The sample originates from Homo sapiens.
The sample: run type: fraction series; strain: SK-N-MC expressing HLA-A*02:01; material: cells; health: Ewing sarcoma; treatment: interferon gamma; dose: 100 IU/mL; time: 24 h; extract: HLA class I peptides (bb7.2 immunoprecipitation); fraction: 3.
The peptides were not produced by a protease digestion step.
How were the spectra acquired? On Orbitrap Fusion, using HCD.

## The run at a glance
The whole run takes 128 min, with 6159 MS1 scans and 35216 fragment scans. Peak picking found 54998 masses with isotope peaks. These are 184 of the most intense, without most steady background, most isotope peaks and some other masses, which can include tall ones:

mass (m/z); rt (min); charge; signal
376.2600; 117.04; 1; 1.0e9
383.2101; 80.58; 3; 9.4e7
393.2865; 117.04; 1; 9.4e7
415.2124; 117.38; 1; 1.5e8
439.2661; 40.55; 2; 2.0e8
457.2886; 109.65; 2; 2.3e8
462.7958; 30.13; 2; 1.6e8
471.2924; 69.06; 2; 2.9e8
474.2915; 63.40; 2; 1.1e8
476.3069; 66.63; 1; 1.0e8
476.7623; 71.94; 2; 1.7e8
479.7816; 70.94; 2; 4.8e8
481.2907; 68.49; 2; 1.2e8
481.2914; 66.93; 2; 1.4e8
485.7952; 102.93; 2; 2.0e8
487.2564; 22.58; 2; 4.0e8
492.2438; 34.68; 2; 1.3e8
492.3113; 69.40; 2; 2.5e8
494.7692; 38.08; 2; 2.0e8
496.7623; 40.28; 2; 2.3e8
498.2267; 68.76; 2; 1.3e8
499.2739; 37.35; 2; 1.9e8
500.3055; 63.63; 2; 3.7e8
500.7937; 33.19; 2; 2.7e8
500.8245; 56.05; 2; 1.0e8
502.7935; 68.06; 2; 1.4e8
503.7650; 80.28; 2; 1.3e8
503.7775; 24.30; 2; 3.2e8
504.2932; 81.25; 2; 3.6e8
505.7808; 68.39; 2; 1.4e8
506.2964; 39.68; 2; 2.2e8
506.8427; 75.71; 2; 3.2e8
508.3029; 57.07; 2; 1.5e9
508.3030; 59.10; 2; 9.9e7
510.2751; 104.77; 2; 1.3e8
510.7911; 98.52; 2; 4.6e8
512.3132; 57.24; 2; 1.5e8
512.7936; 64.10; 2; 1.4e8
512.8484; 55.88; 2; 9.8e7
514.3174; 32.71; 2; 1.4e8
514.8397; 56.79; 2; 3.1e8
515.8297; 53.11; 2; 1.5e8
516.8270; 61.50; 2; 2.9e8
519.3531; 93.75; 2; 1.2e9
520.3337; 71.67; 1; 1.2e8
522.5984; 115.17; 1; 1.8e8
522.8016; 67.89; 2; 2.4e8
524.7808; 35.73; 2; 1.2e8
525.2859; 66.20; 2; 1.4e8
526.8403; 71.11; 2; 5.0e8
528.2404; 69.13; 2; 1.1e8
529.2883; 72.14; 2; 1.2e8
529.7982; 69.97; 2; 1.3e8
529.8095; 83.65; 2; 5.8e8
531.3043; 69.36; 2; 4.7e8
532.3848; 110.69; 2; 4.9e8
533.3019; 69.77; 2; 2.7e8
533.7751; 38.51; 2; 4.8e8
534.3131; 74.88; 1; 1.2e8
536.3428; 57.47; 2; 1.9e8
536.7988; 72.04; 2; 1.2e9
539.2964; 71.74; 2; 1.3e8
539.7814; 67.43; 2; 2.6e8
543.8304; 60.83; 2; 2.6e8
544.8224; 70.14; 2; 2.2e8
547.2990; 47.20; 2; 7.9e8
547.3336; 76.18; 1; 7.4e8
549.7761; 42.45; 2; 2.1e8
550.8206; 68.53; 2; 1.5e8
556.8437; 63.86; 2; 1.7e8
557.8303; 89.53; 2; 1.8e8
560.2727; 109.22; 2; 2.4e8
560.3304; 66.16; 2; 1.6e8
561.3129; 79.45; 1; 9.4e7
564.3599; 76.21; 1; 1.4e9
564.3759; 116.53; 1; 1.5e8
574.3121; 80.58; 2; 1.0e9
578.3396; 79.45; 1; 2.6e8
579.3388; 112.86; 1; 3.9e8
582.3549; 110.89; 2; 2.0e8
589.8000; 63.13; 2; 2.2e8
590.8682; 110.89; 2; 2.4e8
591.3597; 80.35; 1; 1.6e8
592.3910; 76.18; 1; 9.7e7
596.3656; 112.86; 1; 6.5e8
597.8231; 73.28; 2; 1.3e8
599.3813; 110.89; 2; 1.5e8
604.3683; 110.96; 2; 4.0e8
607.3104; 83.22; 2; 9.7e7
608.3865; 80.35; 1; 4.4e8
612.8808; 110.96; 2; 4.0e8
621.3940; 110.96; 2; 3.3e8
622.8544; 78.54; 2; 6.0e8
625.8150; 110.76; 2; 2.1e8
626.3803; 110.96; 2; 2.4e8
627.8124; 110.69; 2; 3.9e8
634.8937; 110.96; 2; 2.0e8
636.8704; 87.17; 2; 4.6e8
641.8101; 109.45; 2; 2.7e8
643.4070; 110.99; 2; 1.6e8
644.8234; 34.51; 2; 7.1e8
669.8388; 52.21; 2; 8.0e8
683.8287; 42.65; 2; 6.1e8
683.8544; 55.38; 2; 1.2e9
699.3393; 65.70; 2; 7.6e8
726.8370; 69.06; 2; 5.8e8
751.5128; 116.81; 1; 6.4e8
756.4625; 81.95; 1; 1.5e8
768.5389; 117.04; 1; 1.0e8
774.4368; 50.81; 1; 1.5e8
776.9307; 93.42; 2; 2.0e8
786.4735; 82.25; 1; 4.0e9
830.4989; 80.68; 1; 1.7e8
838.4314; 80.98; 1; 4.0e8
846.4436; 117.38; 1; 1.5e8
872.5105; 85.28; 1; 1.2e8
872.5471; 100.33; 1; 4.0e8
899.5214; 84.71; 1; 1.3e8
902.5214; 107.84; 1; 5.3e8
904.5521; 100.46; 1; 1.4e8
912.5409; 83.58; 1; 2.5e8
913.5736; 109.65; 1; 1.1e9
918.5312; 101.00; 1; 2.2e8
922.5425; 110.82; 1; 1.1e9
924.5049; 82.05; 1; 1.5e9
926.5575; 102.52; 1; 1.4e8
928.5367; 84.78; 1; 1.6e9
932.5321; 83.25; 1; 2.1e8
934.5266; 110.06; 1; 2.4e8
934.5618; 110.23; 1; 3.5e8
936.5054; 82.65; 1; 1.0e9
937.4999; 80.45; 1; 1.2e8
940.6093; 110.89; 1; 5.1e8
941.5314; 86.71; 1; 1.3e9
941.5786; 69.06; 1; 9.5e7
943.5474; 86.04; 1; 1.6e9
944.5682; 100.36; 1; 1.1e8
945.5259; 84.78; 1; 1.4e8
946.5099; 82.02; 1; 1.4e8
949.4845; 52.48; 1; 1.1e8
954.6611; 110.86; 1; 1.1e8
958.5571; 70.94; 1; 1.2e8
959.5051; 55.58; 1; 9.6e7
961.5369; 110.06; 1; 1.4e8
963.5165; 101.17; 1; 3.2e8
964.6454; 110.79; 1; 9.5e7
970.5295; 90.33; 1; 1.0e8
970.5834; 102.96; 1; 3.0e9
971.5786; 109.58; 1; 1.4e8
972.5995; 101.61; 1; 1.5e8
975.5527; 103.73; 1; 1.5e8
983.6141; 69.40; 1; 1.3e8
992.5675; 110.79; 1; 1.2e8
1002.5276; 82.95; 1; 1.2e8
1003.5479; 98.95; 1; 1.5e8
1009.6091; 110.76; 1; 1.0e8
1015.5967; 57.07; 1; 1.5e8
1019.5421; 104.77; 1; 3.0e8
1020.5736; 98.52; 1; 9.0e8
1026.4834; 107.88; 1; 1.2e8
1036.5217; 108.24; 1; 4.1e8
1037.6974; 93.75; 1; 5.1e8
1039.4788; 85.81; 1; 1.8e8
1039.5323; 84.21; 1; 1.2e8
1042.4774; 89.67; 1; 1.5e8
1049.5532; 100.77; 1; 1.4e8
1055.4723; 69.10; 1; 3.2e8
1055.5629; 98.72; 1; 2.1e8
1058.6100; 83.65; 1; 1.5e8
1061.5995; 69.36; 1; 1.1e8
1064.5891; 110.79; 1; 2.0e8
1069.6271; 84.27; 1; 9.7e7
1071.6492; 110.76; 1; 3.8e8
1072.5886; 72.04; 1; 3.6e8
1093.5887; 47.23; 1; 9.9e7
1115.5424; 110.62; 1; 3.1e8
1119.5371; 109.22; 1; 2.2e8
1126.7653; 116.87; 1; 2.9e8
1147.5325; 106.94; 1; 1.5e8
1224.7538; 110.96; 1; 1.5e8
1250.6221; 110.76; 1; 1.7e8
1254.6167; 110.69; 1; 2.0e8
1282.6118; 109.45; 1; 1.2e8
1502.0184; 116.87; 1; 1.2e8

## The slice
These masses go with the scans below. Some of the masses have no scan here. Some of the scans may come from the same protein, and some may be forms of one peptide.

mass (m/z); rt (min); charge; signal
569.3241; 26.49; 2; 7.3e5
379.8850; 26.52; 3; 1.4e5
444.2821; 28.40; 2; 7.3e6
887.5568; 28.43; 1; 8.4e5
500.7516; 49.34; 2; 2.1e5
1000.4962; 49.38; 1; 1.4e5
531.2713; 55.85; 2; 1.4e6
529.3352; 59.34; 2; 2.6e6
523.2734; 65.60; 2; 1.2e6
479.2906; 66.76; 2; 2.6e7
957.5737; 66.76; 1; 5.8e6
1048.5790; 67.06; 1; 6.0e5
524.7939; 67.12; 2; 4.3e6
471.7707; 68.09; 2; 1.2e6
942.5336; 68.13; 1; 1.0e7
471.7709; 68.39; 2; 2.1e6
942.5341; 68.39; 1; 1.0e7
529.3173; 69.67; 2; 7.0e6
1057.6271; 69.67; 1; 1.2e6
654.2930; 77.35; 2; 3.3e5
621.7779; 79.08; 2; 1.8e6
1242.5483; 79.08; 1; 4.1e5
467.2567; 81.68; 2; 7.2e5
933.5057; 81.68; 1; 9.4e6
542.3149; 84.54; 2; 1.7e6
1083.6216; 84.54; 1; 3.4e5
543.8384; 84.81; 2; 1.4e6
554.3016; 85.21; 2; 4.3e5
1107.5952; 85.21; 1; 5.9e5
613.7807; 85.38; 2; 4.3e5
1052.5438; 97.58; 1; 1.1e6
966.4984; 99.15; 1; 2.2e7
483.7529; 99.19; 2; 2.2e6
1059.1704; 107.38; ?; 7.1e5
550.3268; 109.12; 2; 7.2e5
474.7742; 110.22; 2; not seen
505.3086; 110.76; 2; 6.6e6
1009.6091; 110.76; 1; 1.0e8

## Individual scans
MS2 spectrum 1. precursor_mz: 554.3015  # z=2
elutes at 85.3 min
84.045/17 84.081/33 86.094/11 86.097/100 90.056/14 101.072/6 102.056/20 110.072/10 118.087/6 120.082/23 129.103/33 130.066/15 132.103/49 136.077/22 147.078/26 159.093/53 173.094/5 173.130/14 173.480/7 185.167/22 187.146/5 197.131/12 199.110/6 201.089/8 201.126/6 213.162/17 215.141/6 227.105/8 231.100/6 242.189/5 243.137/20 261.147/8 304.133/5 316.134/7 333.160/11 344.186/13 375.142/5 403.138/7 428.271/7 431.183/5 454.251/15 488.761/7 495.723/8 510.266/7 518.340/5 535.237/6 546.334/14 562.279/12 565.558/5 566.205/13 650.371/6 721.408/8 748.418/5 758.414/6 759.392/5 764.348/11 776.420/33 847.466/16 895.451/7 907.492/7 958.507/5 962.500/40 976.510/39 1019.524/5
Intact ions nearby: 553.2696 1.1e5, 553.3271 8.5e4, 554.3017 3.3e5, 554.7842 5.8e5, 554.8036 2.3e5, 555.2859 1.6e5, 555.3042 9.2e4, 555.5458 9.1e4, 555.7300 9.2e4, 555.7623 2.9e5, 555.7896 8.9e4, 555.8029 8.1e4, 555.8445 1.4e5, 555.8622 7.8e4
Peptide matches:
* IVLGYTEAEL: 99%
From: Aryl hydrocarbon receptor (AHR, P35869)
Peaks accounted for: 84.045 -> E-18 immonium, 86.097 -> L/I immonium, 102.056 -> E immonium, 132.103 -> y1, 136.077 -> Y immonium, 173.094 -> EA-28 internal, 185.167 -> a2, 201.089 -> EA internal, 213.162 -> b2, 231.100 -> TE internal, 243.137 -> y2-18, 261.147 -> y2, 431.183 -> TEAE internal, 518.340 -> a5, 546.334 -> b5, 562.279 -> y5, 758.414 -> b7-18, 764.348 -> y7-18, 776.420 -> b7, 847.466 -> b8, 895.451 -> y8, 958.507 -> b9-18, 976.510 -> b9
Probable co-eluting peptide: KLWSNFWGA (2+, m/z 554.78): 90.056 -> y1, 147.078 -> y2, 242.189 -> b2, 333.160 -> y3, 428.271 -> b3, 962.500 -> b7, 1019.524 -> b8

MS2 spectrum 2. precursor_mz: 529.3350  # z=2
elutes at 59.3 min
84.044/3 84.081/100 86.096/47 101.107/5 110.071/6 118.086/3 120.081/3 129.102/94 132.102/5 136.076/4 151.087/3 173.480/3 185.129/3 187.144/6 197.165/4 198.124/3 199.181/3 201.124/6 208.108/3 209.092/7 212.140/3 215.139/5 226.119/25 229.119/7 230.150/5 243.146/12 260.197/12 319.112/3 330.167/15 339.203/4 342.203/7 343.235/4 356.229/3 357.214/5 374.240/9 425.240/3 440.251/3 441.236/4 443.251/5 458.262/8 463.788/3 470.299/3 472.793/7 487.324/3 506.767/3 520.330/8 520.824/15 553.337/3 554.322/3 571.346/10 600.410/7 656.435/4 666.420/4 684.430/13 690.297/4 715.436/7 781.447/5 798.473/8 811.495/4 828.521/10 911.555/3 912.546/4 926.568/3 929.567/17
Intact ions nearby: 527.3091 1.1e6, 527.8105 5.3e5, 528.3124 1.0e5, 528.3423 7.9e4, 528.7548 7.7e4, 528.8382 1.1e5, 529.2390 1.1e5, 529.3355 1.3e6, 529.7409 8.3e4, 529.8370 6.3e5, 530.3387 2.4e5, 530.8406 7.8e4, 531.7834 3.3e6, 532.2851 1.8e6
Peptide matches:
* KTLDLINKL: 99%
From: Protein CIP2A (CIP2A, Q8TCG1)
Peaks accounted for: 84.081 -> K-17 immonium, 86.096 -> L/I immonium, 101.107 -> a1, 132.102 -> y1, 212.140 -> b2-18, 230.150 -> b2, 260.197 -> y2, 330.167 -> TLD internal, 342.203 -> LDL internal, 343.235 -> b3, 356.229 -> y3-18, 357.214 -> y3-17, 374.240 -> y3, 440.251 -> b4-18, 441.236 -> b4-17, 443.251 -> TLDL internal, 458.262 -> b4, 463.788 -> b8^2, 470.299 -> y4-17, 487.324 -> y4, 520.330 -> p-18^2, 520.824 -> p-17^2, 553.337 -> b5-18, 554.322 -> b5-17, 571.346 -> b5, 600.410 -> y5, 656.435 -> a6, 666.420 -> b6-18, 684.430 -> b6, 715.436 -> y6, 781.447 -> b7-17, 798.473 -> b7, 811.495 -> y7-17, 828.521 -> y7, 911.555 -> y8-18, 912.546 -> y8-17, 926.568 -> b8, 929.567 -> y8

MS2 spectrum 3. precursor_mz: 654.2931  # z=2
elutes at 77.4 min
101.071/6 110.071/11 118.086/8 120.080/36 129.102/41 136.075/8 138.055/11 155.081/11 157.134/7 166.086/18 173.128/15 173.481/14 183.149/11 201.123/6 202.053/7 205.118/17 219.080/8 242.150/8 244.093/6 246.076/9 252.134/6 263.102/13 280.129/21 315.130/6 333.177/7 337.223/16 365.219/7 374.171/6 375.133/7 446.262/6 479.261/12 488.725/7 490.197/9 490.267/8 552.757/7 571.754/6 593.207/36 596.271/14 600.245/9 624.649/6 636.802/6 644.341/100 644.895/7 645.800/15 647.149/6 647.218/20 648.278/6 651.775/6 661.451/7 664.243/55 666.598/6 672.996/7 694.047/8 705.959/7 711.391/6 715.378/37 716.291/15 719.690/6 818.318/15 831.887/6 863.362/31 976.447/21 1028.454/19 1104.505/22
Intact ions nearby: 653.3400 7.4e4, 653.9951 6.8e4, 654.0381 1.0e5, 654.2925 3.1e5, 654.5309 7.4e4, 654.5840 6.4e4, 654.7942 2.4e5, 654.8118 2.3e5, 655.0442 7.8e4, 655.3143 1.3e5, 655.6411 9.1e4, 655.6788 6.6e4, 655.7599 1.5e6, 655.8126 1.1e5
Peptide matches:
* AM(+15.99)MNEAPGPINF: 95%
From: Myosin regulatory light chain 12A (MYL12A, P19105) (or a close relative)
Peaks accounted for: 120.080 -> F immonium, 155.081 -> b2-64, 166.086 -> y1, 219.080 -> b2, 244.093 -> NE internal, 252.134 -> PGP internal, 263.102 -> y2-17, 280.129 -> y2, 315.130 -> NEA internal, 365.219 -> PGPI internal, 375.133 -> MNE internal, 479.261 -> PGPIN internal, 490.267 -> y4, 593.207 -> b5, 600.245 -> b6-64, 644.341 -> y6, 647.218 -> b6-17, 664.243 -> b6, 715.378 -> y7, 818.318 -> b8, 1028.454 -> b10

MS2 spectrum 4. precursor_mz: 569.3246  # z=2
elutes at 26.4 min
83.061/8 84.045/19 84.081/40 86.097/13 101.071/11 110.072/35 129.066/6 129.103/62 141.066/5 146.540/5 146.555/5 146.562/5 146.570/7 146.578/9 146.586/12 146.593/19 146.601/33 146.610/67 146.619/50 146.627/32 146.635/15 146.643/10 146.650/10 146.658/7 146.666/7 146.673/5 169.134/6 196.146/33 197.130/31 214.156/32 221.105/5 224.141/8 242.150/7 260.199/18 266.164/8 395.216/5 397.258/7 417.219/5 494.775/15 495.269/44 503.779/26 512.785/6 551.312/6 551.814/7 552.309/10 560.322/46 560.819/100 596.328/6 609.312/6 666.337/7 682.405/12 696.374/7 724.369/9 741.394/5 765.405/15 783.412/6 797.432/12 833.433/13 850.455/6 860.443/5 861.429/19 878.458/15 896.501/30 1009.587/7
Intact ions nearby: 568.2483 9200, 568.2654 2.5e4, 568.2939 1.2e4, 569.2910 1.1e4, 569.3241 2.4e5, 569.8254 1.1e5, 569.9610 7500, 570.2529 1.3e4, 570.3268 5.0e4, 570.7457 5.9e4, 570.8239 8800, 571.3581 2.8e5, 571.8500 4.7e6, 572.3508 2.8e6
Peptide matches:
* QLVDREHKL: 99%
From: Protein CIP2A (CIP2A, Q8TCG1)
Peaks accounted for: 84.045 -> E-18 immonium, 84.081 -> K-17 immonium, 86.097 -> L/I immonium, 101.071 -> a1, 110.072 -> H immonium, 214.156 -> a2, 224.141 -> b2-18, 242.150 -> b2, 260.199 -> y2, 266.164 -> HK internal, 397.258 -> y3, 494.775 -> b8-18^2, 495.269 -> b8-17^2, 503.779 -> b8^2, 551.312 -> REHK internal, 560.322 -> p-18^2, 682.405 -> y5, 724.369 -> b6-17, 741.394 -> b6, 797.432 -> y6, 850.455 -> a7, 860.443 -> b7-18, 861.429 -> b7-17, 878.458 -> b7, 896.501 -> y7, 1009.587 -> y8

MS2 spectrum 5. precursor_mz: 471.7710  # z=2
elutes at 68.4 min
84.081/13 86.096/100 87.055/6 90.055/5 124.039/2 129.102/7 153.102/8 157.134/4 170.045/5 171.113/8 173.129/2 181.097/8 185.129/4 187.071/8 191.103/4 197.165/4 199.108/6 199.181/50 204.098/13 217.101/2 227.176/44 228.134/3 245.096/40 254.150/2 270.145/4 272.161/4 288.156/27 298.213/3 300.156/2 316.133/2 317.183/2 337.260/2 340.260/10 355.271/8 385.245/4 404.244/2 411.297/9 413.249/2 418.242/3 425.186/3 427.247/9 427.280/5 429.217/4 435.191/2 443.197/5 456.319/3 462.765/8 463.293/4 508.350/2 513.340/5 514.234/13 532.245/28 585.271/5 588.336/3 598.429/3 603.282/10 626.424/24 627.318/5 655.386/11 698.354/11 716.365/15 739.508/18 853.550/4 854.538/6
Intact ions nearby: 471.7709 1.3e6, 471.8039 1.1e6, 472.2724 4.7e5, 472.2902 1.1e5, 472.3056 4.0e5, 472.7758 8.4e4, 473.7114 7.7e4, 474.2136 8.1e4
Peptide matches:
* LLIAPM(+15.99)PTA: 99%
From: Ribonucleoside-diphosphate reductase large subunit (RRM1, P23921)
Peaks accounted for: 86.096 -> L/I immonium, 90.055 -> y1, 157.134 -> IA-28 internal, 171.113 -> PT-28 internal, 181.097 -> PT-18 internal, 185.129 -> IA internal, 191.103 -> y2, 199.108 -> PT internal, 199.181 -> a2, 217.101 -> PM(+15.99)-28 internal, 227.176 -> b2, 245.096 -> PM(+15.99) internal, 270.145 -> y3-18, 288.156 -> y3, 298.213 -> LIA internal, 316.133 -> APM(+15.99) internal, 340.260 -> b3, 411.297 -> b4, 429.217 -> IAPM(+15.99) internal, 435.191 -> y4, 443.197 -> PM(+15.99)PT internal, 462.765 -> p-18^2, 508.350 -> b5, 514.234 -> y5-18, 532.245 -> y5, 585.271 -> y6-18, 603.282 -> y6, 655.386 -> b6, 698.354 -> y7-18, 716.365 -> y7
Probable co-eluting peptide: KLITGLLNA (2+, m/z 471.80): 204.098 -> y2, 317.183 -> y3, 355.271 -> b3, 456.319 -> b4, 513.340 -> b5, 588.336 -> y6, 626.424 -> b6, 739.508 -> b7, 853.550 -> b8

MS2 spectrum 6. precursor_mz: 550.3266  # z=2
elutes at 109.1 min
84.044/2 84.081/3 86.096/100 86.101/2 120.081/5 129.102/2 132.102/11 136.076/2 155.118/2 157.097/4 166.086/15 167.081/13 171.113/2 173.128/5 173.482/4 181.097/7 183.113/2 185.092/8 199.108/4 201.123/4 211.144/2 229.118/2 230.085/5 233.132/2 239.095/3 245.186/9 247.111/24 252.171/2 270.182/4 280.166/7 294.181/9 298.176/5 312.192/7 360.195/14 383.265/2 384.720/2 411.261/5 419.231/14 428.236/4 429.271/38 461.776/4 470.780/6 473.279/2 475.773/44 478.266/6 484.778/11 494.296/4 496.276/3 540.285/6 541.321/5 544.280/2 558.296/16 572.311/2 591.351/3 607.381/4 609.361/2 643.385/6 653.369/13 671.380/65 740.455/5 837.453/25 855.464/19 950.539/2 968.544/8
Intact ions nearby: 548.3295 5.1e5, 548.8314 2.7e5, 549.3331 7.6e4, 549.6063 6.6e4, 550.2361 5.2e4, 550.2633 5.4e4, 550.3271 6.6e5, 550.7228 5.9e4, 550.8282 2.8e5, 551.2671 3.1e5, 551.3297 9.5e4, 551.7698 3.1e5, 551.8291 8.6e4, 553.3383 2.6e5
Peptide matches:
* VM(+15.99)IPTLPSIL: 99%
From: Serine/threonine-protein kinase ATR (ATR, Q13535)
Peaks accounted for: 86.096 -> L/I immonium, 132.102 -> y1, 157.097 -> PS-28 internal, 167.081 -> PS-18 internal, 171.113 -> PT-28 internal, 173.128 -> SI-28 internal, 181.097 -> PT-18 internal, 183.113 -> b2-64, 185.092 -> PS internal, 199.108 -> PT internal, 201.123 -> SI internal, 211.144 -> IP internal, 245.186 -> y2, 247.111 -> b2, 280.166 -> LPS-18 internal, 294.181 -> IPT-18 internal, 298.176 -> LPS internal, 312.192 -> IPT internal, 360.195 -> b3, 411.261 -> y4-18, 429.271 -> y4, 494.296 -> b5-64, 496.276 -> PTLPS internal, 540.285 -> b5-18, 541.321 -> p-18^2, 558.296 -> b5, 607.381 -> b6-64, 609.361 -> PTLPSI internal, 643.385 -> a6, 653.369 -> b6-18, 671.380 -> b6, 740.455 -> y7, 837.453 -> b8-18, 855.464 -> b8, 950.539 -> b9-18, 968.544 -> b9

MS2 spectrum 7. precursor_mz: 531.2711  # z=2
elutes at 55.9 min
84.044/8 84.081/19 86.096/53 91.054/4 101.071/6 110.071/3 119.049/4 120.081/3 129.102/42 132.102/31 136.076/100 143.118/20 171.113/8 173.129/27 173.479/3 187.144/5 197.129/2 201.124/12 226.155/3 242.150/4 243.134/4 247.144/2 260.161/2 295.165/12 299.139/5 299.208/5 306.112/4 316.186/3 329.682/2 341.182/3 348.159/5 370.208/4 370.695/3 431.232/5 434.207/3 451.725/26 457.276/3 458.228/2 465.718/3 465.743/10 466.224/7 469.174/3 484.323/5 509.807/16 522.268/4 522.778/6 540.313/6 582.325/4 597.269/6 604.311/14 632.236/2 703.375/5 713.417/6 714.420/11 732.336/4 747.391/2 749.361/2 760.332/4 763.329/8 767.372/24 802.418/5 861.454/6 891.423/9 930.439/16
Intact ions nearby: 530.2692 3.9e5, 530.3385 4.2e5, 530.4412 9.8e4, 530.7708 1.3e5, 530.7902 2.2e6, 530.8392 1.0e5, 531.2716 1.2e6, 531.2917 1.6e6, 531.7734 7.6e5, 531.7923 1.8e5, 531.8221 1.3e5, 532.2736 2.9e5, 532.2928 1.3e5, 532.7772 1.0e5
Peptide matches:
* GLKTGM(+15.99)YYL: 99%
From: Ribonucleoside-diphosphate reductase large subunit (RRM1, P23921)
Peaks accounted for: 84.081 -> K-17 immonium, 86.096 -> L/I immonium, 132.102 -> y1, 136.076 -> Y immonium, 143.118 -> a2, 171.113 -> b2, 295.165 -> y2, 299.208 -> b3, 306.112 -> TGM(+15.99) internal, 434.207 -> KTGM(+15.99) internal, 457.276 -> b5, 458.228 -> y3, 465.718 -> b8^2, 469.174 -> TGM(+15.99)Y internal, 522.268 -> p-18^2, 540.313 -> b6-64, 604.311 -> b6, 703.375 -> b7-64, 749.361 -> b7-18, 763.329 -> y6, 767.372 -> b7, 891.423 -> y7, 930.439 -> b8

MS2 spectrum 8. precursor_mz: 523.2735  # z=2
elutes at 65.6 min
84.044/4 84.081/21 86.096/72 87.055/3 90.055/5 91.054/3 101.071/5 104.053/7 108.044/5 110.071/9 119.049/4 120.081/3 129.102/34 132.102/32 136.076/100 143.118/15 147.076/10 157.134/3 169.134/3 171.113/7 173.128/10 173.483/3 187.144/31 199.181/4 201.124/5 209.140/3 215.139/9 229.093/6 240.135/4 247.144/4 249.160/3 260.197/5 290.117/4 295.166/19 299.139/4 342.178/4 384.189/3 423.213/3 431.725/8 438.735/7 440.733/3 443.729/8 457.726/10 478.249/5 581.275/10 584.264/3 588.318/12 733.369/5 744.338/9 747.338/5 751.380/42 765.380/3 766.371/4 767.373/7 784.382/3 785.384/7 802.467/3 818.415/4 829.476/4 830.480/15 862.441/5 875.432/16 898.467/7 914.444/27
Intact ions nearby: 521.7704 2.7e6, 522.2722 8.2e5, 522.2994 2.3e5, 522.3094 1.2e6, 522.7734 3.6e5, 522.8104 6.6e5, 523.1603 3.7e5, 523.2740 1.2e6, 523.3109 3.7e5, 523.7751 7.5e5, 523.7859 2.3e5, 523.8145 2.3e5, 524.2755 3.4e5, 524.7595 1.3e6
Against scan 7, this peptide measures about 16.00 Da lighter. The peaks in common include that scan's b2, y1 and y2. Moved by the same mass, divided by the ion's charge: that scan's b6 to 588.318, b7 to 751.380, b8 to 914.444, b8^2 to 457.726, y6 to 747.338.
Peptide matches:
* GLKTGMYYL: 99%
From: Ribonucleoside-diphosphate reductase large subunit (RRM1, P23921)
Peaks accounted for: 84.081 -> K-17 immonium, 86.096 -> L/I immonium, 104.053 -> M immonium, 132.102 -> y1, 136.076 -> Y immonium, 143.118 -> a2, 171.113 -> b2, 290.117 -> TGM internal, 295.166 -> y2, 457.726 -> b8^2, 588.318 -> b6, 733.369 -> b7-18, 747.338 -> y6, 751.380 -> b7, 875.432 -> y7, 914.444 -> b8

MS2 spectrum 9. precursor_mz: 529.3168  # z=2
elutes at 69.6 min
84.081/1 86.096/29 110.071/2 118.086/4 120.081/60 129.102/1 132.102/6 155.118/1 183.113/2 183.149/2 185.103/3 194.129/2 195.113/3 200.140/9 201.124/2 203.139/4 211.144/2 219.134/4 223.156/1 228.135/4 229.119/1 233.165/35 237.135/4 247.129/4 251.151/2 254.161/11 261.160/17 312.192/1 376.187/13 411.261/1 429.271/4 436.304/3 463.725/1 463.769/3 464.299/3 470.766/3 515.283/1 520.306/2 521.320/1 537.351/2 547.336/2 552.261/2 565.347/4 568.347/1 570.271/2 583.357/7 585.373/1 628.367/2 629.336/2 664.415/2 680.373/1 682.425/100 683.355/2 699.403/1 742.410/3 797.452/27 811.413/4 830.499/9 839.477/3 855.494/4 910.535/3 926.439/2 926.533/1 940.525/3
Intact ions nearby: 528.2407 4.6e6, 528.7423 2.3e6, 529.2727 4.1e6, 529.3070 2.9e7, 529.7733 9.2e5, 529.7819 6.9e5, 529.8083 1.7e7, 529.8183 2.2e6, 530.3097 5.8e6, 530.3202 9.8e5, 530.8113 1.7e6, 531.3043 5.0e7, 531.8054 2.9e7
Peptide matches:
* NITDKGIIAL: 98%
From: ATP synthase subunit s, mitochondrial (DMAC2L, Q99766)
Peaks accounted for: 84.081 -> K-17 immonium, 86.096 -> L/I immonium, 132.102 -> y1, 200.140 -> a2, 203.139 -> y2, 228.135 -> b2, 463.769 -> b9^2, 520.306 -> p-18^2, 742.410 -> b7, 830.499 -> y8, 855.494 -> b8, 926.533 -> b9
Probable co-eluting peptide: FLDPRPLTV (2+, m/z 529.31): 118.086 -> y1, 219.134 -> y2, 261.160 -> b2, 376.187 -> b3, 429.271 -> y4, 585.373 -> y5, 629.336 -> b5, 682.425 -> y6, 797.452 -> y7, 839.477 -> b7, 910.535 -> y8, 940.525 -> b8

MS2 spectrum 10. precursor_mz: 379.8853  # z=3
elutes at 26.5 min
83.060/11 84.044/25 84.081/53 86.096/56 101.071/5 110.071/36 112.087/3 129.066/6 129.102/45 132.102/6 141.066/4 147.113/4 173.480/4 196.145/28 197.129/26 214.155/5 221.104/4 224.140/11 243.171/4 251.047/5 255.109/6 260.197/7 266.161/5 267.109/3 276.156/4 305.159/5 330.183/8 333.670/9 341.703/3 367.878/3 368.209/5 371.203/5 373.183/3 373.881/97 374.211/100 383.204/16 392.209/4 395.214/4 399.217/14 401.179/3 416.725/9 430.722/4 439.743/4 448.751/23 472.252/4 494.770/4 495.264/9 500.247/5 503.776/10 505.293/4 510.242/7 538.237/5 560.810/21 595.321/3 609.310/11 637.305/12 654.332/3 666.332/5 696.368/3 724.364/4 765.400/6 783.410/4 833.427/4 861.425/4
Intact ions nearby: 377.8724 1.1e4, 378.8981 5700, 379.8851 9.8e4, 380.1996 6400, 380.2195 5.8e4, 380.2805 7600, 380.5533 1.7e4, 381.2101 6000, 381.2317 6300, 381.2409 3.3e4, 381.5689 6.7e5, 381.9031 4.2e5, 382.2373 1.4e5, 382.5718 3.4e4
Peptide matches:
* QLVDREHKL: 99%
From: Protein CIP2A (CIP2A, Q8TCG1)
Peaks accounted for: 84.044 -> E-18 immonium, 84.081 -> K-17 immonium, 86.096 -> L/I immonium, 101.071 -> a1, 110.071 -> H immonium, 112.087 -> R-17 immonium, 132.102 -> y1, 214.155 -> a2, 224.140 -> b2-18, 243.171 -> y2-17, 260.197 -> y2, 266.161 -> HK internal, 267.109 -> EH internal, 341.703 -> y5^2, 371.203 -> VDR internal, 373.881 -> p-18^3, 374.211 -> p-17^3, 399.217 -> y6^2, 401.179 -> DRE internal, 430.722 -> b7-18^2, 439.743 -> y7-18^2, 448.751 -> y7^2, 494.770 -> b8-18^2, 495.264 -> b8-17^2, 500.247 -> VDRE internal, 503.776 -> b8^2, 505.293 -> y8^2, 538.237 -> DREH internal, 595.321 -> b5-17, 724.364 -> b6-17, 861.425 -> b7-17

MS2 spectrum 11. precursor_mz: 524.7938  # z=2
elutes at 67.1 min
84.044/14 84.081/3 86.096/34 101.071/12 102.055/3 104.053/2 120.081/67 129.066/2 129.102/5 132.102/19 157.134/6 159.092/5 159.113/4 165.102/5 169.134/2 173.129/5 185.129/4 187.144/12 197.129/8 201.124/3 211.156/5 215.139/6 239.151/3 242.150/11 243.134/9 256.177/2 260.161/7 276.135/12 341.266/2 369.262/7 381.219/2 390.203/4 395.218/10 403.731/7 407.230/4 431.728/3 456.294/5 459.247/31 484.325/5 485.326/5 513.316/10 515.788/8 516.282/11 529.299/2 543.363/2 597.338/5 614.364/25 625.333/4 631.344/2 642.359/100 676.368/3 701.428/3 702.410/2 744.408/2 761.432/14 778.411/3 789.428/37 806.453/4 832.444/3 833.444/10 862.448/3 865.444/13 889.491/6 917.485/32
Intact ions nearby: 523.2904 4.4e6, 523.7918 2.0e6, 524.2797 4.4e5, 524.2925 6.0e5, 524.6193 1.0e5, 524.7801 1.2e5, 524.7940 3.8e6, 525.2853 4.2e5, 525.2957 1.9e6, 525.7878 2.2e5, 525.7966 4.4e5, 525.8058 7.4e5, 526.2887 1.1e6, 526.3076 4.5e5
Peptide matches:
* RVLSGEFQI: 99%
From: Ribonucleoside-diphosphate reductase large subunit (RRM1, P23921)
Peaks accounted for: 84.044 -> E-18 immonium, 86.096 -> L/I immonium, 101.071 -> Q immonium, 102.055 -> E immonium, 120.081 -> F immonium, 132.102 -> y1, 173.129 -> LS-28 internal, 201.124 -> LS internal, 239.151 -> b2-17, 242.150 -> y2-18, 243.134 -> y2-17, 256.177 -> b2, 260.161 -> y2, 276.135 -> FQ internal, 341.266 -> a3, 369.262 -> b3, 390.203 -> y3-17, 395.218 -> b7^2, 407.230 -> y3, 456.294 -> b4, 459.247 -> b8^2, 513.316 -> b5, 515.788 -> p-18^2, 516.282 -> p-17^2, 614.364 -> a6, 625.333 -> b6-17, 642.359 -> b6, 761.432 -> a7, 789.428 -> b7, 889.491 -> a8, 917.485 -> b8

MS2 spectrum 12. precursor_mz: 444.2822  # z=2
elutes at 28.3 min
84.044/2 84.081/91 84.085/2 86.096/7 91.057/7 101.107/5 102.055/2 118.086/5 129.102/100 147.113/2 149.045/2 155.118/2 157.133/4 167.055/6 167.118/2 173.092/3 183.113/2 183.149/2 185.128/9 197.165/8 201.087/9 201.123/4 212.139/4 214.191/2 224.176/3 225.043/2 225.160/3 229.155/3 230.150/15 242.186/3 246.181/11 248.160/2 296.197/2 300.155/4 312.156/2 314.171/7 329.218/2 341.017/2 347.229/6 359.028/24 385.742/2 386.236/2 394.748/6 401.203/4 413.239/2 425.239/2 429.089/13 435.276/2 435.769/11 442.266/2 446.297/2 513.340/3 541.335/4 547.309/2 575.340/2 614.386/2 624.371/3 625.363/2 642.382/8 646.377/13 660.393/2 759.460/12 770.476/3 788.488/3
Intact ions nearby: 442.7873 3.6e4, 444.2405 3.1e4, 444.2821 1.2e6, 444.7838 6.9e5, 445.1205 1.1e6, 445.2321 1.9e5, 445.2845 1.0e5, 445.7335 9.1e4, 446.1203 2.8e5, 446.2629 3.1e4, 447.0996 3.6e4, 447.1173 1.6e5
Peptide matches:
* KLAEVTKV: 99%
From: Ribonucleoside-diphosphate reductase large subunit (RRM1, P23921)
Peaks accounted for: 84.044 -> E-18 immonium, 84.081 -> K-17 immonium, 86.096 -> L/I immonium, 101.107 -> a1, 102.055 -> E immonium, 118.086 -> y1, 214.191 -> a2, 224.176 -> b2-18, 225.160 -> b2-17, 229.155 -> y2-17, 242.186 -> b2, 246.181 -> y2, 296.197 -> b3-17, 300.155 -> AEV internal, 314.171 -> LAE internal, 329.218 -> y3-18, 347.229 -> y3, 385.742 -> b7^2, 401.203 -> AEVT internal, 413.239 -> LAEV internal, 425.239 -> b4-17, 435.276 -> p-18^2, 435.769 -> p-17^2, 442.266 -> b4, 446.297 -> y4, 513.340 -> a5, 541.335 -> b5, 575.340 -> y5, 614.386 -> a6, 624.371 -> b6-18, 642.382 -> b6, 646.377 -> y6, 759.460 -> y7, 770.476 -> b7

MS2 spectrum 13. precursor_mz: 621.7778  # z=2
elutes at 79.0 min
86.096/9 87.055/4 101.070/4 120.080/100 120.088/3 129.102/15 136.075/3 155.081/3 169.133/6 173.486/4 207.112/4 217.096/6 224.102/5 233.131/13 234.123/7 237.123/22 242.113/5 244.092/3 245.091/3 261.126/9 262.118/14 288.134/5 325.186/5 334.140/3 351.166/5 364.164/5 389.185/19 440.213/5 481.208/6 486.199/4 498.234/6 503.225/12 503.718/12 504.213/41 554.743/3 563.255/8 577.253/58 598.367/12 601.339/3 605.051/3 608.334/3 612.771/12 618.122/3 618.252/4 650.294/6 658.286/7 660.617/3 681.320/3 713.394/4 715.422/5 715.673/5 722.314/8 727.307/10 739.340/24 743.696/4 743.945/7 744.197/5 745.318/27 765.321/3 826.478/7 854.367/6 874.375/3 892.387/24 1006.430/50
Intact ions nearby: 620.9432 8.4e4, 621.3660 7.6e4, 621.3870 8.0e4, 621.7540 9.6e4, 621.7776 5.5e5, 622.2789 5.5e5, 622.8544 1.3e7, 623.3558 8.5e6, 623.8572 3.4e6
Peptide matches:
* M(+15.99)LQDPGSFNFA: 99%
From: Supervillin (SVIL, O95425)
Peaks accounted for: 86.096 -> L/I immonium, 87.055 -> N immonium, 101.070 -> Q immonium, 120.080 -> F immonium, 155.081 -> PG internal, 224.102 -> PGS-18 internal, 233.131 -> a2, 234.123 -> FN-28 internal, 237.123 -> y2, 242.113 -> PGS internal, 244.092 -> QD internal, 261.126 -> b2, 262.118 -> FN internal, 325.186 -> b3-64, 334.140 -> y3-17, 351.166 -> y3, 389.185 -> b3, 440.213 -> b4-64, 481.208 -> y4-17, 486.199 -> b4-18, 498.234 -> y4, 503.225 -> PGSFN internal, 504.213 -> b4, 612.771 -> p-18^2, 650.294 -> PGSFNF internal, 658.286 -> b6, 681.320 -> b7-64, 722.314 -> y7-17, 727.307 -> b7-18, 739.340 -> y7, 745.318 -> b7, 854.367 -> y8, 874.375 -> b8-18, 892.387 -> b8, 1006.430 -> b9

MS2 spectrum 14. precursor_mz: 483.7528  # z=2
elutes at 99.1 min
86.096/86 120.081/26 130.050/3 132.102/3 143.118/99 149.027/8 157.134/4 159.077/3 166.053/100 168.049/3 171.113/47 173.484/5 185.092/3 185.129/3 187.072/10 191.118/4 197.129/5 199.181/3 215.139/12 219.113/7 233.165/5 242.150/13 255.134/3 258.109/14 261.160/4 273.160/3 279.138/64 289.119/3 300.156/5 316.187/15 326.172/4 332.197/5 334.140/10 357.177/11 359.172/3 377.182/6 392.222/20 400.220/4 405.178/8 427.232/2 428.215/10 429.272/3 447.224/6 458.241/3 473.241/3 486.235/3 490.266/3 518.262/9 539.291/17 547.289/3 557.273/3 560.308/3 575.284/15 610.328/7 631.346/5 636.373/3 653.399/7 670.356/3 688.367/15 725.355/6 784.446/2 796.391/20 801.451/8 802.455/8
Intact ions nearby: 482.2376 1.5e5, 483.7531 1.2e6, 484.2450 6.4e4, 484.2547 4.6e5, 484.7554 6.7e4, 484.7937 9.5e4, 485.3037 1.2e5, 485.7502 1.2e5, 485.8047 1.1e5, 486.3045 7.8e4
Peptide matches:
* GLADAFILM(+15.99): 99%
From: Ribonucleoside-diphosphate reductase large subunit (RRM1, P23921)
Peaks accounted for: 86.096 -> L/I immonium, 120.081 -> F immonium, 143.118 -> a2, 157.134 -> LA-28 internal, 159.077 -> AD-28 internal, 166.053 -> y1, 171.113 -> b2, 185.129 -> LA internal, 187.072 -> AD internal, 191.118 -> AF-28 internal, 215.139 -> y2-64, 219.113 -> AF internal, 233.165 -> FI-28 internal, 242.150 -> b3, 258.109 -> ADA internal, 261.160 -> FI internal, 279.138 -> y2, 300.156 -> LAD internal, 332.197 -> AFI internal, 334.140 -> DAF internal, 357.177 -> b4, 392.222 -> y3, 400.220 -> a5, 405.178 -> ADAF internal, 428.215 -> b5, 447.224 -> DAFI internal, 539.291 -> y4, 547.289 -> a6, 557.273 -> b6-18, 575.284 -> b6, 610.328 -> y5, 670.356 -> b7-18, 688.367 -> b7, 725.355 -> y6, 796.391 -> y7, 801.451 -> b8, 802.455 -> b8 M+1

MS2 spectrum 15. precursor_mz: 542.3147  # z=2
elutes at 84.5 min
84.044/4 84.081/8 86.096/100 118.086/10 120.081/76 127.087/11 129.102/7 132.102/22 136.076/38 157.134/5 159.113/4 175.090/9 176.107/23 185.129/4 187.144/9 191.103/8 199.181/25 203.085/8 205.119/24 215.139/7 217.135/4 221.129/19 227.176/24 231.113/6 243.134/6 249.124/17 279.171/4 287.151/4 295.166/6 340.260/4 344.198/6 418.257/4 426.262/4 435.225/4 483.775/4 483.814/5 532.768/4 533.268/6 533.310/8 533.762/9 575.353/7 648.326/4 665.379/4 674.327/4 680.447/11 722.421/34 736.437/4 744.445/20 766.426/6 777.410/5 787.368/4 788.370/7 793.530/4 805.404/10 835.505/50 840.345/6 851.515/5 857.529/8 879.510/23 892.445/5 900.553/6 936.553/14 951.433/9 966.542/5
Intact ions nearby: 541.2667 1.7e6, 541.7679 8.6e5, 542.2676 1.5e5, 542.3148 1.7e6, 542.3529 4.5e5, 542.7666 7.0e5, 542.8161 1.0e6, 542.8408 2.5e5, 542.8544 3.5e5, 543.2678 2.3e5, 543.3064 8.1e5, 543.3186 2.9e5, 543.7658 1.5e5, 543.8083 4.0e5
Peptide matches:
* FTIFRTISV: 99%
From: Glutamate-rich WD repeat-containing protein 1 (GRWD1, Q9BQ67)
Peaks accounted for: 86.096 -> L/I immonium, 118.086 -> y1, 120.081 -> F immonium, 187.144 -> TI-28 internal, 205.119 -> y2, 215.139 -> TI internal, 221.129 -> a2, 231.113 -> b2-18, 249.124 -> b2, 279.171 -> y5-18^2, 344.198 -> b3-18, 418.257 -> y7^2, 483.775 -> b8^2, 533.310 -> p-18^2, 575.353 -> y5, 665.379 -> b5, 722.421 -> y6, 766.426 -> b6, 835.505 -> y7, 851.515 -> a7, 879.510 -> b7, 936.553 -> y8, 966.542 -> b8

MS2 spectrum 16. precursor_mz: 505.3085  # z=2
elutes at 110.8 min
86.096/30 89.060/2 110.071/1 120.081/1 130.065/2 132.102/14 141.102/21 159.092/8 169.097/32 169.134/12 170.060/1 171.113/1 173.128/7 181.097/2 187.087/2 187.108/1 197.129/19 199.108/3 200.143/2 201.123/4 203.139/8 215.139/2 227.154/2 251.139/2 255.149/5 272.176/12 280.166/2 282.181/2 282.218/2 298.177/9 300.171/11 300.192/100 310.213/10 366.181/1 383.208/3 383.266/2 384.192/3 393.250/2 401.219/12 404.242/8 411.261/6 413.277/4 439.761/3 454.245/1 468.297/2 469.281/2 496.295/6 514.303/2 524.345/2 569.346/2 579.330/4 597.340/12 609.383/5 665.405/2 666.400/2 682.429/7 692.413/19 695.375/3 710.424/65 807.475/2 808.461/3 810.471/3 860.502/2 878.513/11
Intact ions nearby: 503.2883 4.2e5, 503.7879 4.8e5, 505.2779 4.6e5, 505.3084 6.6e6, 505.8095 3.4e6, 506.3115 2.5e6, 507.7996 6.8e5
Peptide matches:
* WLTPVIPAL: 99%
From: Uncharacterized protein ZNF561-AS1 (ZNF561-AS1, K7EIQ3) (or a close relative)
Peaks accounted for: 86.096 -> L/I immonium, 132.102 -> y1, 141.102 -> PA-28 internal, 159.092 -> W immonium, 169.097 -> PA internal, 169.134 -> PV-28 internal, 171.113 -> TP-28 internal, 181.097 -> TP-18 internal, 197.129 -> PV internal, 199.108 -> TP internal, 203.139 -> y2, 215.139 -> LT internal, 272.176 -> a2, 280.166 -> TPV-18 internal, 282.181 -> y3-18, 298.177 -> TPV internal, 300.171 -> b2, 300.192 -> y3, 310.213 -> PVI internal, 383.208 -> b3-18, 401.219 -> b3, 411.261 -> LTPV internal, 413.277 -> y4, 569.346 -> a5, 579.330 -> b5-18, 597.340 -> b5, 682.429 -> a6, 692.413 -> b6-18, 710.424 -> b6, 807.475 -> b7, 860.502 -> b8-18, 878.513 -> b8

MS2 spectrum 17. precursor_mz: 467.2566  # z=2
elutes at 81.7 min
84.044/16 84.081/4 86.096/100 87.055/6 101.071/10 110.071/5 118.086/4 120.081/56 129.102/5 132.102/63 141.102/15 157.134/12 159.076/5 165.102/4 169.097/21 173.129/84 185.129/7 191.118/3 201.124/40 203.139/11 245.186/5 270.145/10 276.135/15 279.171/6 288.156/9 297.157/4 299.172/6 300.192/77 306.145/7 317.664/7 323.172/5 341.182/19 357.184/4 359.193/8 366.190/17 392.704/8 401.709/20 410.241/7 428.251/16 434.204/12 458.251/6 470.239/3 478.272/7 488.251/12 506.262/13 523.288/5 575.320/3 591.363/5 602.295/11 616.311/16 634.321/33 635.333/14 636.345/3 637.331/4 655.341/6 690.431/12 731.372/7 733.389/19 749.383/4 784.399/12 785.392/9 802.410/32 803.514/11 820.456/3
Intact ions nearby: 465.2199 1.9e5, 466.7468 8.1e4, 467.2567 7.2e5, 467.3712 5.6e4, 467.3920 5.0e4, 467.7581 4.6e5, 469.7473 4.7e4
Peptide matches:
* SLSAFQPAL: 99%
From: MAP3K12-binding inhibitory protein 1 (MBIP, Q9NS73)
Peaks accounted for: 84.044 -> Q-17 immonium, 86.096 -> L/I immonium, 101.071 -> Q immonium, 120.081 -> F immonium, 132.102 -> y1, 141.102 -> PA-28 internal, 159.076 -> SA internal, 169.097 -> PA internal, 173.129 -> a2, 185.129 -> y2-18, 201.124 -> b2, 203.139 -> y2, 270.145 -> b3-18, 276.135 -> FQ internal, 288.156 -> b3, 297.157 -> QPA internal, 300.192 -> y3, 306.145 -> SAF internal, 341.182 -> b4-18, 359.193 -> b4, 410.241 -> y4-18, 428.251 -> y4, 434.204 -> SAFQ internal, 458.251 -> p-18^2, 488.251 -> b5-18, 506.262 -> b5, 575.320 -> y5, 616.311 -> b6-18, 634.321 -> b6, 731.372 -> b7, 733.389 -> y7, 784.399 -> b8-18, 802.410 -> b8

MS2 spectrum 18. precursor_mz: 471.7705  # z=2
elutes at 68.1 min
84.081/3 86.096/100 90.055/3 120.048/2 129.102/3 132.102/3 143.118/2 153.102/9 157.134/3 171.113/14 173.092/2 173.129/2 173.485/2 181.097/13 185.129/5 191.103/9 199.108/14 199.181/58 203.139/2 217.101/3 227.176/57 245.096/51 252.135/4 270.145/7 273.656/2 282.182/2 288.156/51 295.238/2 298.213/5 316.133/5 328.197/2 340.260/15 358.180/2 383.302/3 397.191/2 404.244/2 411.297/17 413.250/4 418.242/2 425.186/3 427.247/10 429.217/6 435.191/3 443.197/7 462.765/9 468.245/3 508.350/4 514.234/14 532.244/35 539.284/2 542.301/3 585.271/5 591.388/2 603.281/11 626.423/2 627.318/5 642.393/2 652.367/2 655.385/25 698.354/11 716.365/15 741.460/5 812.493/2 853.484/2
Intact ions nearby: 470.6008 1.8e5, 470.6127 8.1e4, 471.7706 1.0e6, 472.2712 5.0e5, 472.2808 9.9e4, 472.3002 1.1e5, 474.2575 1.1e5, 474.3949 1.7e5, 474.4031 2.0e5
The same precursor as scan 5 and at about the same time. Shared peaks include scan 5's b6, y1, y2, y3, y4, y5, y6 and y7.
Peptide matches:
* LLIAPM(+15.99)PTA: 99%
From: Ribonucleoside-diphosphate reductase large subunit (RRM1, P23921)
Peaks accounted for: 86.096 -> L/I immonium, 90.055 -> y1, 157.134 -> IA-28 internal, 171.113 -> PT-28 internal, 173.092 -> y2-18, 181.097 -> PT-18 internal, 185.129 -> IA internal, 191.103 -> y2, 199.108 -> PT internal, 199.181 -> a2, 217.101 -> PM(+15.99)-28 internal, 227.176 -> b2, 245.096 -> PM(+15.99) internal, 270.145 -> y3-18, 282.182 -> IAP internal, 288.156 -> y3, 298.213 -> LIA internal, 316.133 -> APM(+15.99) internal, 340.260 -> b3, 383.302 -> a4, 411.297 -> b4, 429.217 -> IAPM(+15.99) internal, 435.191 -> y4, 443.197 -> PM(+15.99)PT internal, 462.765 -> p-18^2, 468.245 -> y5-64, 508.350 -> b5, 514.234 -> y5-18, 532.244 -> y5, 539.284 -> y6-64, 585.271 -> y6-18, 591.388 -> b6-64, 603.281 -> y6, 652.367 -> y7-64, 655.385 -> b6, 698.354 -> y7-18, 716.365 -> y7, 853.484 -> b8

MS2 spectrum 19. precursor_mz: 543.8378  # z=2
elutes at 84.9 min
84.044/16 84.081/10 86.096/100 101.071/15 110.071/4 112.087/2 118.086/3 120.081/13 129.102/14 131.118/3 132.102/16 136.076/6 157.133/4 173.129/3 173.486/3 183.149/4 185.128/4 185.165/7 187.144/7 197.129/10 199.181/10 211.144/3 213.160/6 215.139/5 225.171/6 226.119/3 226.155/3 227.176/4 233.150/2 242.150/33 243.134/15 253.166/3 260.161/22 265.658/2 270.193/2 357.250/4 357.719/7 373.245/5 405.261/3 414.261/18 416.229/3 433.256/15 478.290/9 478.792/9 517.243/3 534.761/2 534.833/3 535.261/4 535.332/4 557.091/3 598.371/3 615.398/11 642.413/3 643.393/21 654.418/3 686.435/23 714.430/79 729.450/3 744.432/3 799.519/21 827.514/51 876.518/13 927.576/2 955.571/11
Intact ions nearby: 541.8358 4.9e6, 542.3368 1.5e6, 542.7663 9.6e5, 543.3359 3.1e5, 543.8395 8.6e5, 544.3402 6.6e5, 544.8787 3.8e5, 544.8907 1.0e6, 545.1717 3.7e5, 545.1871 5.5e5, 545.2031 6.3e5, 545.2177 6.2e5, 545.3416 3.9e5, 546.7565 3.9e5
Peptide matches:
* RLYPLAIQI: 99%
From: Vacuolar protein sorting-associated protein 16 homolog (VPS16, Q9H269)
Peaks accounted for: 84.044 -> Q-17 immonium, 86.096 -> L/I immonium, 101.071 -> Q immonium, 112.087 -> R-17 immonium, 132.102 -> y1, 136.076 -> Y immonium, 157.133 -> LA-28 internal, 183.149 -> PL-28 internal, 185.128 -> LA internal, 211.144 -> PL internal, 242.150 -> y2-18, 243.134 -> y2-17, 253.166 -> b2-17, 260.161 -> y2, 265.658 -> b4^2, 270.193 -> b2, 357.719 -> b6^2, 373.245 -> y3, 405.261 -> a3, 414.261 -> b7^2, 416.229 -> b3-17, 433.256 -> b3, 478.290 -> b8^2, 478.792 -> b8^2 M+1, 534.833 -> p-18^2, 615.398 -> a5, 643.393 -> b5, 654.418 -> y6, 686.435 -> a6, 714.430 -> b6, 799.519 -> a7, 827.514 -> b7, 927.576 -> a8, 955.571 -> b8

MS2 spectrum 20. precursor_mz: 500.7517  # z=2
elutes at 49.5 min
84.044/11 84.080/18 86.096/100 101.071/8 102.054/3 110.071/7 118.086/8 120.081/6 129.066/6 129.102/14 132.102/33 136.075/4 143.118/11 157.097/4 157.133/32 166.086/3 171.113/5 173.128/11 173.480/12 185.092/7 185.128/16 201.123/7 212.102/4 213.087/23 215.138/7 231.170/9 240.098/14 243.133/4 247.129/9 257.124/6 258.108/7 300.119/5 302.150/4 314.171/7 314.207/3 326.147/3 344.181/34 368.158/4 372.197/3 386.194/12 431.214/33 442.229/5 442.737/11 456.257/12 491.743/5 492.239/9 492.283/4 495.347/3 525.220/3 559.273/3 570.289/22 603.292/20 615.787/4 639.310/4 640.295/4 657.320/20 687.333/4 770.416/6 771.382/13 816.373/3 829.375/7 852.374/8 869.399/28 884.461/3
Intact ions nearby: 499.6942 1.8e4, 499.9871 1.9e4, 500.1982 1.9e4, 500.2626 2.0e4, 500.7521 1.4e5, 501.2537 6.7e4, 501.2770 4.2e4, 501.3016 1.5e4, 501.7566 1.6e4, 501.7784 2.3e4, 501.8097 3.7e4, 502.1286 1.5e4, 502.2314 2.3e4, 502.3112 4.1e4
Peptide matches:
* ALEQQSPDI: 99%
From: S-adenosylmethionine synthase isoform type-2 (MAT2A, P31153) (or a close relative)
Peaks accounted for: 84.044 -> E-18 immonium, 86.096 -> L/I immonium, 101.071 -> Q immonium, 102.054 -> E immonium, 132.102 -> y1, 157.097 -> SP-28 internal, 157.133 -> a2, 185.092 -> SP internal, 185.128 -> b2, 213.087 -> PD internal, 215.138 -> LE-28 internal, 240.098 -> EQ-18 internal, 243.133 -> LE internal, 247.129 -> y2, 257.124 -> QQ internal, 258.108 -> EQ internal, 300.119 -> SPD internal, 314.171 -> b3, 344.181 -> y3, 431.214 -> y4, 442.229 -> b4, 491.743 -> p-18^2, 492.239 -> p-17^2, 559.273 -> y5, 570.289 -> b5, 639.310 -> b6-18, 640.295 -> b6-17, 657.320 -> b6, 687.333 -> y6, 816.373 -> y7, 852.374 -> b8-17, 869.399 -> b8

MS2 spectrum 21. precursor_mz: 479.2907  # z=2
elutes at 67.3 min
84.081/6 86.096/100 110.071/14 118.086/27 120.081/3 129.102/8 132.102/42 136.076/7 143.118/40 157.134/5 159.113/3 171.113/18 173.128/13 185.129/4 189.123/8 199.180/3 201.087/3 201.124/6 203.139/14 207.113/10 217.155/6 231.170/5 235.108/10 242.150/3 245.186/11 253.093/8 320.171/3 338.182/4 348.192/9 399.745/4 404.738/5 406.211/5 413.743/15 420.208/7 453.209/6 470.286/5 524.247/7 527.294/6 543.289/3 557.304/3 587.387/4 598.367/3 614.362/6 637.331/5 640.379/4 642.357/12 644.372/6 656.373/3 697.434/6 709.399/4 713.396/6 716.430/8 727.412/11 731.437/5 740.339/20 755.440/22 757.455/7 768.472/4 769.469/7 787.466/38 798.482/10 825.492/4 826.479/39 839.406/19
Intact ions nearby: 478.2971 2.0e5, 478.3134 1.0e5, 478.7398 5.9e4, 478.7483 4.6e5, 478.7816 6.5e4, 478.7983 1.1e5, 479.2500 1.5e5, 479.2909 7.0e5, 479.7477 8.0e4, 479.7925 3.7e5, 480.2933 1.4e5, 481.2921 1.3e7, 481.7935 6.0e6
Peptide matches:
* GLAERISVL: 99%
From: Serine/threonine-protein kinase D2 (PRKD2, Q9BZL6)
Peaks accounted for: 86.096 -> L/I immonium, 132.102 -> y1, 143.118 -> a2, 157.134 -> LA-28 internal, 171.113 -> b2, 185.129 -> LA internal, 201.087 -> AE internal, 231.170 -> y2, 242.150 -> b3, 404.738 -> b8-18^2, 413.743 -> b8^2, 470.286 -> p-18^2, 527.294 -> b5, 587.387 -> y5, 640.379 -> b6, 709.399 -> b7-18, 716.430 -> y6, 727.412 -> b7, 787.466 -> y7, 798.482 -> a8, 826.479 -> b8
Probable co-eluting peptide: SLHDALCVV (2+, m/z 478.75): 118.086 -> y1, 201.124 -> b2, 217.155 -> y2, 338.182 -> b3, 453.209 -> b4, 524.247 -> b5, 637.331 -> b6, 740.339 -> b7, 839.406 -> b8

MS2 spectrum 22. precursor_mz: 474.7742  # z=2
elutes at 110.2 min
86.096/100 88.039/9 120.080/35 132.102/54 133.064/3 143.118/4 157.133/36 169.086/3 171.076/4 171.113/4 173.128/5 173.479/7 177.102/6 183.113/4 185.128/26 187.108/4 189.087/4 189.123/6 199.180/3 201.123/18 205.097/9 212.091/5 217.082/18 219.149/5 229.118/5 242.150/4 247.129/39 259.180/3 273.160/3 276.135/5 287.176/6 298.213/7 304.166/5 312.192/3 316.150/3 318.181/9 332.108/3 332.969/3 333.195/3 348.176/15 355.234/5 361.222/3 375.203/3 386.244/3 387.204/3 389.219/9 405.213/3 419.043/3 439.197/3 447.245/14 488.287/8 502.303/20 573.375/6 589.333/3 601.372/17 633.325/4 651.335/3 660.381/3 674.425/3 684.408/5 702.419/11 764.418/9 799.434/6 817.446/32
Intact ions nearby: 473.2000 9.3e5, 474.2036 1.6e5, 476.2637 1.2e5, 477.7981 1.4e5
Peptide matches:
* ALLGFVTDL: 99%
From: Plasma membrane calcium-transporting ATPase 4 (ATP2B4, P23634)
Peaks accounted for: 86.096 -> L/I immonium, 88.039 -> D immonium, 120.080 -> F immonium, 132.102 -> y1, 143.118 -> LG-28 internal, 157.133 -> a2, 171.113 -> LG internal, 173.128 -> VT-28 internal, 177.102 -> GF-28 internal, 183.113 -> VT-18 internal, 185.128 -> b2, 189.087 -> TD-28 internal, 201.123 -> VT internal, 205.097 -> GF internal, 217.082 -> TD internal, 229.118 -> y2-18, 247.129 -> y2, 298.213 -> b3, 304.166 -> GFV internal, 316.150 -> VTD internal, 318.181 -> LGF internal, 348.176 -> y3, 355.234 -> b4, 405.213 -> GFVT internal, 447.245 -> y4, 502.303 -> b5, 573.375 -> a6, 601.372 -> b6, 633.325 -> y6-18, 651.335 -> y6, 674.425 -> a7, 684.408 -> b7-18, 702.419 -> b7, 764.418 -> y7, 799.434 -> b8-18, 817.446 -> b8

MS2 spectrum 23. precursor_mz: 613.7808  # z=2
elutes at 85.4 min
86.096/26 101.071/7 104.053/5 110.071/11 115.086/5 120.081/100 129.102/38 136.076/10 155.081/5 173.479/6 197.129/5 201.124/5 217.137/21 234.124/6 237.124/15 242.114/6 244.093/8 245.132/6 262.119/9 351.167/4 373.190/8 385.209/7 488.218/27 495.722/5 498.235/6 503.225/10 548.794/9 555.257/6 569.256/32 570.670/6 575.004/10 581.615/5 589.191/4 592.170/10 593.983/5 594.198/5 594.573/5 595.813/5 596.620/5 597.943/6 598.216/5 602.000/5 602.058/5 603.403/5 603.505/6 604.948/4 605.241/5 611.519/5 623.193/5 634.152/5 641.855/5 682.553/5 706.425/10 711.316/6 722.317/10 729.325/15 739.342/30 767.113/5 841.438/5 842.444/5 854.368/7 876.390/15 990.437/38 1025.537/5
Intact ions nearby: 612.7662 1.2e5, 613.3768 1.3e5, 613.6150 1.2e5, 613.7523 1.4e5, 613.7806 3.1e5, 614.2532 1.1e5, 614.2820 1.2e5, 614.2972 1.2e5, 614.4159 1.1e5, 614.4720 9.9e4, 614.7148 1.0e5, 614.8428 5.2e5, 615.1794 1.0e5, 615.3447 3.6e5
Compared with scan 13, this peptide measures about 15.99 Da lighter. The peaks in common include scan 13's y2, y3, y4, y7 and y8. Shifted by that mass: that scan's b2 to 245.132, b3 to 373.190, b4 to 488.218, b7 to 729.325, b8 to 876.390.
Peptide matches:
* MLQDPGSFNFA: 99%
From: Supervillin (SVIL, O95425)
Peaks accounted for: 86.096 -> L/I immonium, 101.071 -> Q immonium, 104.053 -> M immonium, 120.081 -> F immonium, 155.081 -> PG internal, 217.137 -> a2, 234.124 -> FN-28 internal, 237.124 -> y2, 242.114 -> PGS internal, 244.093 -> QD internal, 245.132 -> b2, 262.119 -> FN internal, 351.167 -> y3, 373.190 -> b3, 488.218 -> b4, 498.235 -> y4, 503.225 -> PGSFN internal, 711.316 -> b7-18, 722.317 -> y7-17, 729.325 -> b7, 739.342 -> y7, 854.368 -> y8, 876.390 -> b8, 990.437 -> b9

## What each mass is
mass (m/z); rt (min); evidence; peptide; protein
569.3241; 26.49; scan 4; QLVDREHKL; CIP2A
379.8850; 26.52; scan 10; QLVDREHKL; CIP2A
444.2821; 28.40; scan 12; KLAEVTKV; RRM1
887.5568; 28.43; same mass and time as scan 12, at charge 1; KLAEVTKV; RRM1
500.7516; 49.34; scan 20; ALEQQSPDI; MAT2A (or a close relative)
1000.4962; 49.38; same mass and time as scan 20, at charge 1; ALEQQSPDI; MAT2A (or a close relative)
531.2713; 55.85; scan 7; GLKTGM(+15.99)YYL; RRM1
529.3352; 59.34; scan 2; KTLDLINKL; CIP2A
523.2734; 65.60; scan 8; GLKTGMYYL; RRM1
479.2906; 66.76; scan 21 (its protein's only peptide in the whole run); GLAERISVL; PRKD2 (rests on one peptide)
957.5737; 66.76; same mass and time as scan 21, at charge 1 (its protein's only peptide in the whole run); GLAERISVL; PRKD2 (rests on one peptide)
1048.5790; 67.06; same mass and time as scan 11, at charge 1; RVLSGEFQI; RRM1
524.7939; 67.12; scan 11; RVLSGEFQI; RRM1
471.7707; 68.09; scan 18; LLIAPM(+15.99)PTA; RRM1
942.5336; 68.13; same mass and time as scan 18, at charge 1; LLIAPM(+15.99)PTA; RRM1
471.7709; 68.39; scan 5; LLIAPM(+15.99)PTA; RRM1
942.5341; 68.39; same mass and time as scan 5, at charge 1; LLIAPM(+15.99)PTA; RRM1
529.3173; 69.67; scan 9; NITDKGIIAL; DMAC2L
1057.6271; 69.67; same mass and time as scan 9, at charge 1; NITDKGIIAL; DMAC2L
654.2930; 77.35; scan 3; AM(+15.99)MNEAPGPINF; MYL12A (or a close relative)
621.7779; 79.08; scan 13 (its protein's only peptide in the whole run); M(+15.99)LQDPGSFNFA; SVIL (rests on one peptide)
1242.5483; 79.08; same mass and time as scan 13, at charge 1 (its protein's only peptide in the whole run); M(+15.99)LQDPGSFNFA; SVIL (rests on one peptide)
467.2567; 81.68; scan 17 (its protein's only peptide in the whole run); SLSAFQPAL; MBIP (rests on one peptide)
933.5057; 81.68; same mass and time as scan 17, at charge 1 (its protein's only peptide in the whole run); SLSAFQPAL; MBIP (rests on one peptide)
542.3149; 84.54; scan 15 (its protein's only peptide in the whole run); FTIFRTISV; GRWD1 (rests on one peptide)
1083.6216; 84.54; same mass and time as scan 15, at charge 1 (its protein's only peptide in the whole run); FTIFRTISV; GRWD1 (rests on one peptide)
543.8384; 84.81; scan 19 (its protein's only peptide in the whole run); RLYPLAIQI; VPS16 (rests on one peptide)
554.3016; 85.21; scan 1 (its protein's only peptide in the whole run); IVLGYTEAEL; AHR (rests on one peptide)
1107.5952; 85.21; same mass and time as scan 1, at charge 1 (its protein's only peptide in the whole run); IVLGYTEAEL; AHR (rests on one peptide)
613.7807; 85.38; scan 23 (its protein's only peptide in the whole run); MLQDPGSFNFA; SVIL (rests on one peptide)
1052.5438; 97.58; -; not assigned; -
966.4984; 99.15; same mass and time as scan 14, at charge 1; GLADAFILM(+15.99); RRM1
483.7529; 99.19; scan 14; GLADAFILM(+15.99); RRM1
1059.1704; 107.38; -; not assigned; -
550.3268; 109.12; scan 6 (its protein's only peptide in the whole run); VM(+15.99)IPTLPSIL; ATR (rests on one peptide)
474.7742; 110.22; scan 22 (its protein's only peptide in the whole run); ALLGFVTDL; ATP2B4 (rests on one peptide)
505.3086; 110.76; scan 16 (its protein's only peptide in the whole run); WLTPVIPAL; ZNF561-AS1 (or a close relative) (rests on one peptide)
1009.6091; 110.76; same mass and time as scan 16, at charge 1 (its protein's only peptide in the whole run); WLTPVIPAL; ZNF561-AS1 (or a close relative) (rests on one peptide)

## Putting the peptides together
- Scans 2, 4 and 10: 2 peptides of Protein CIP2A (CIP2A, Q8TCG1). These scans cover residues 481-489 and 793-801 of its 905 residues.
- Scans 5, 7, 8, 11, 12, 14 and 18: 5 peptides of Ribonucleoside-diphosphate reductase large subunit (RRM1, P23921). These scans cover residues 465-472, 507-515, 597-605, 628-636 and 731-739 of its 792 residues.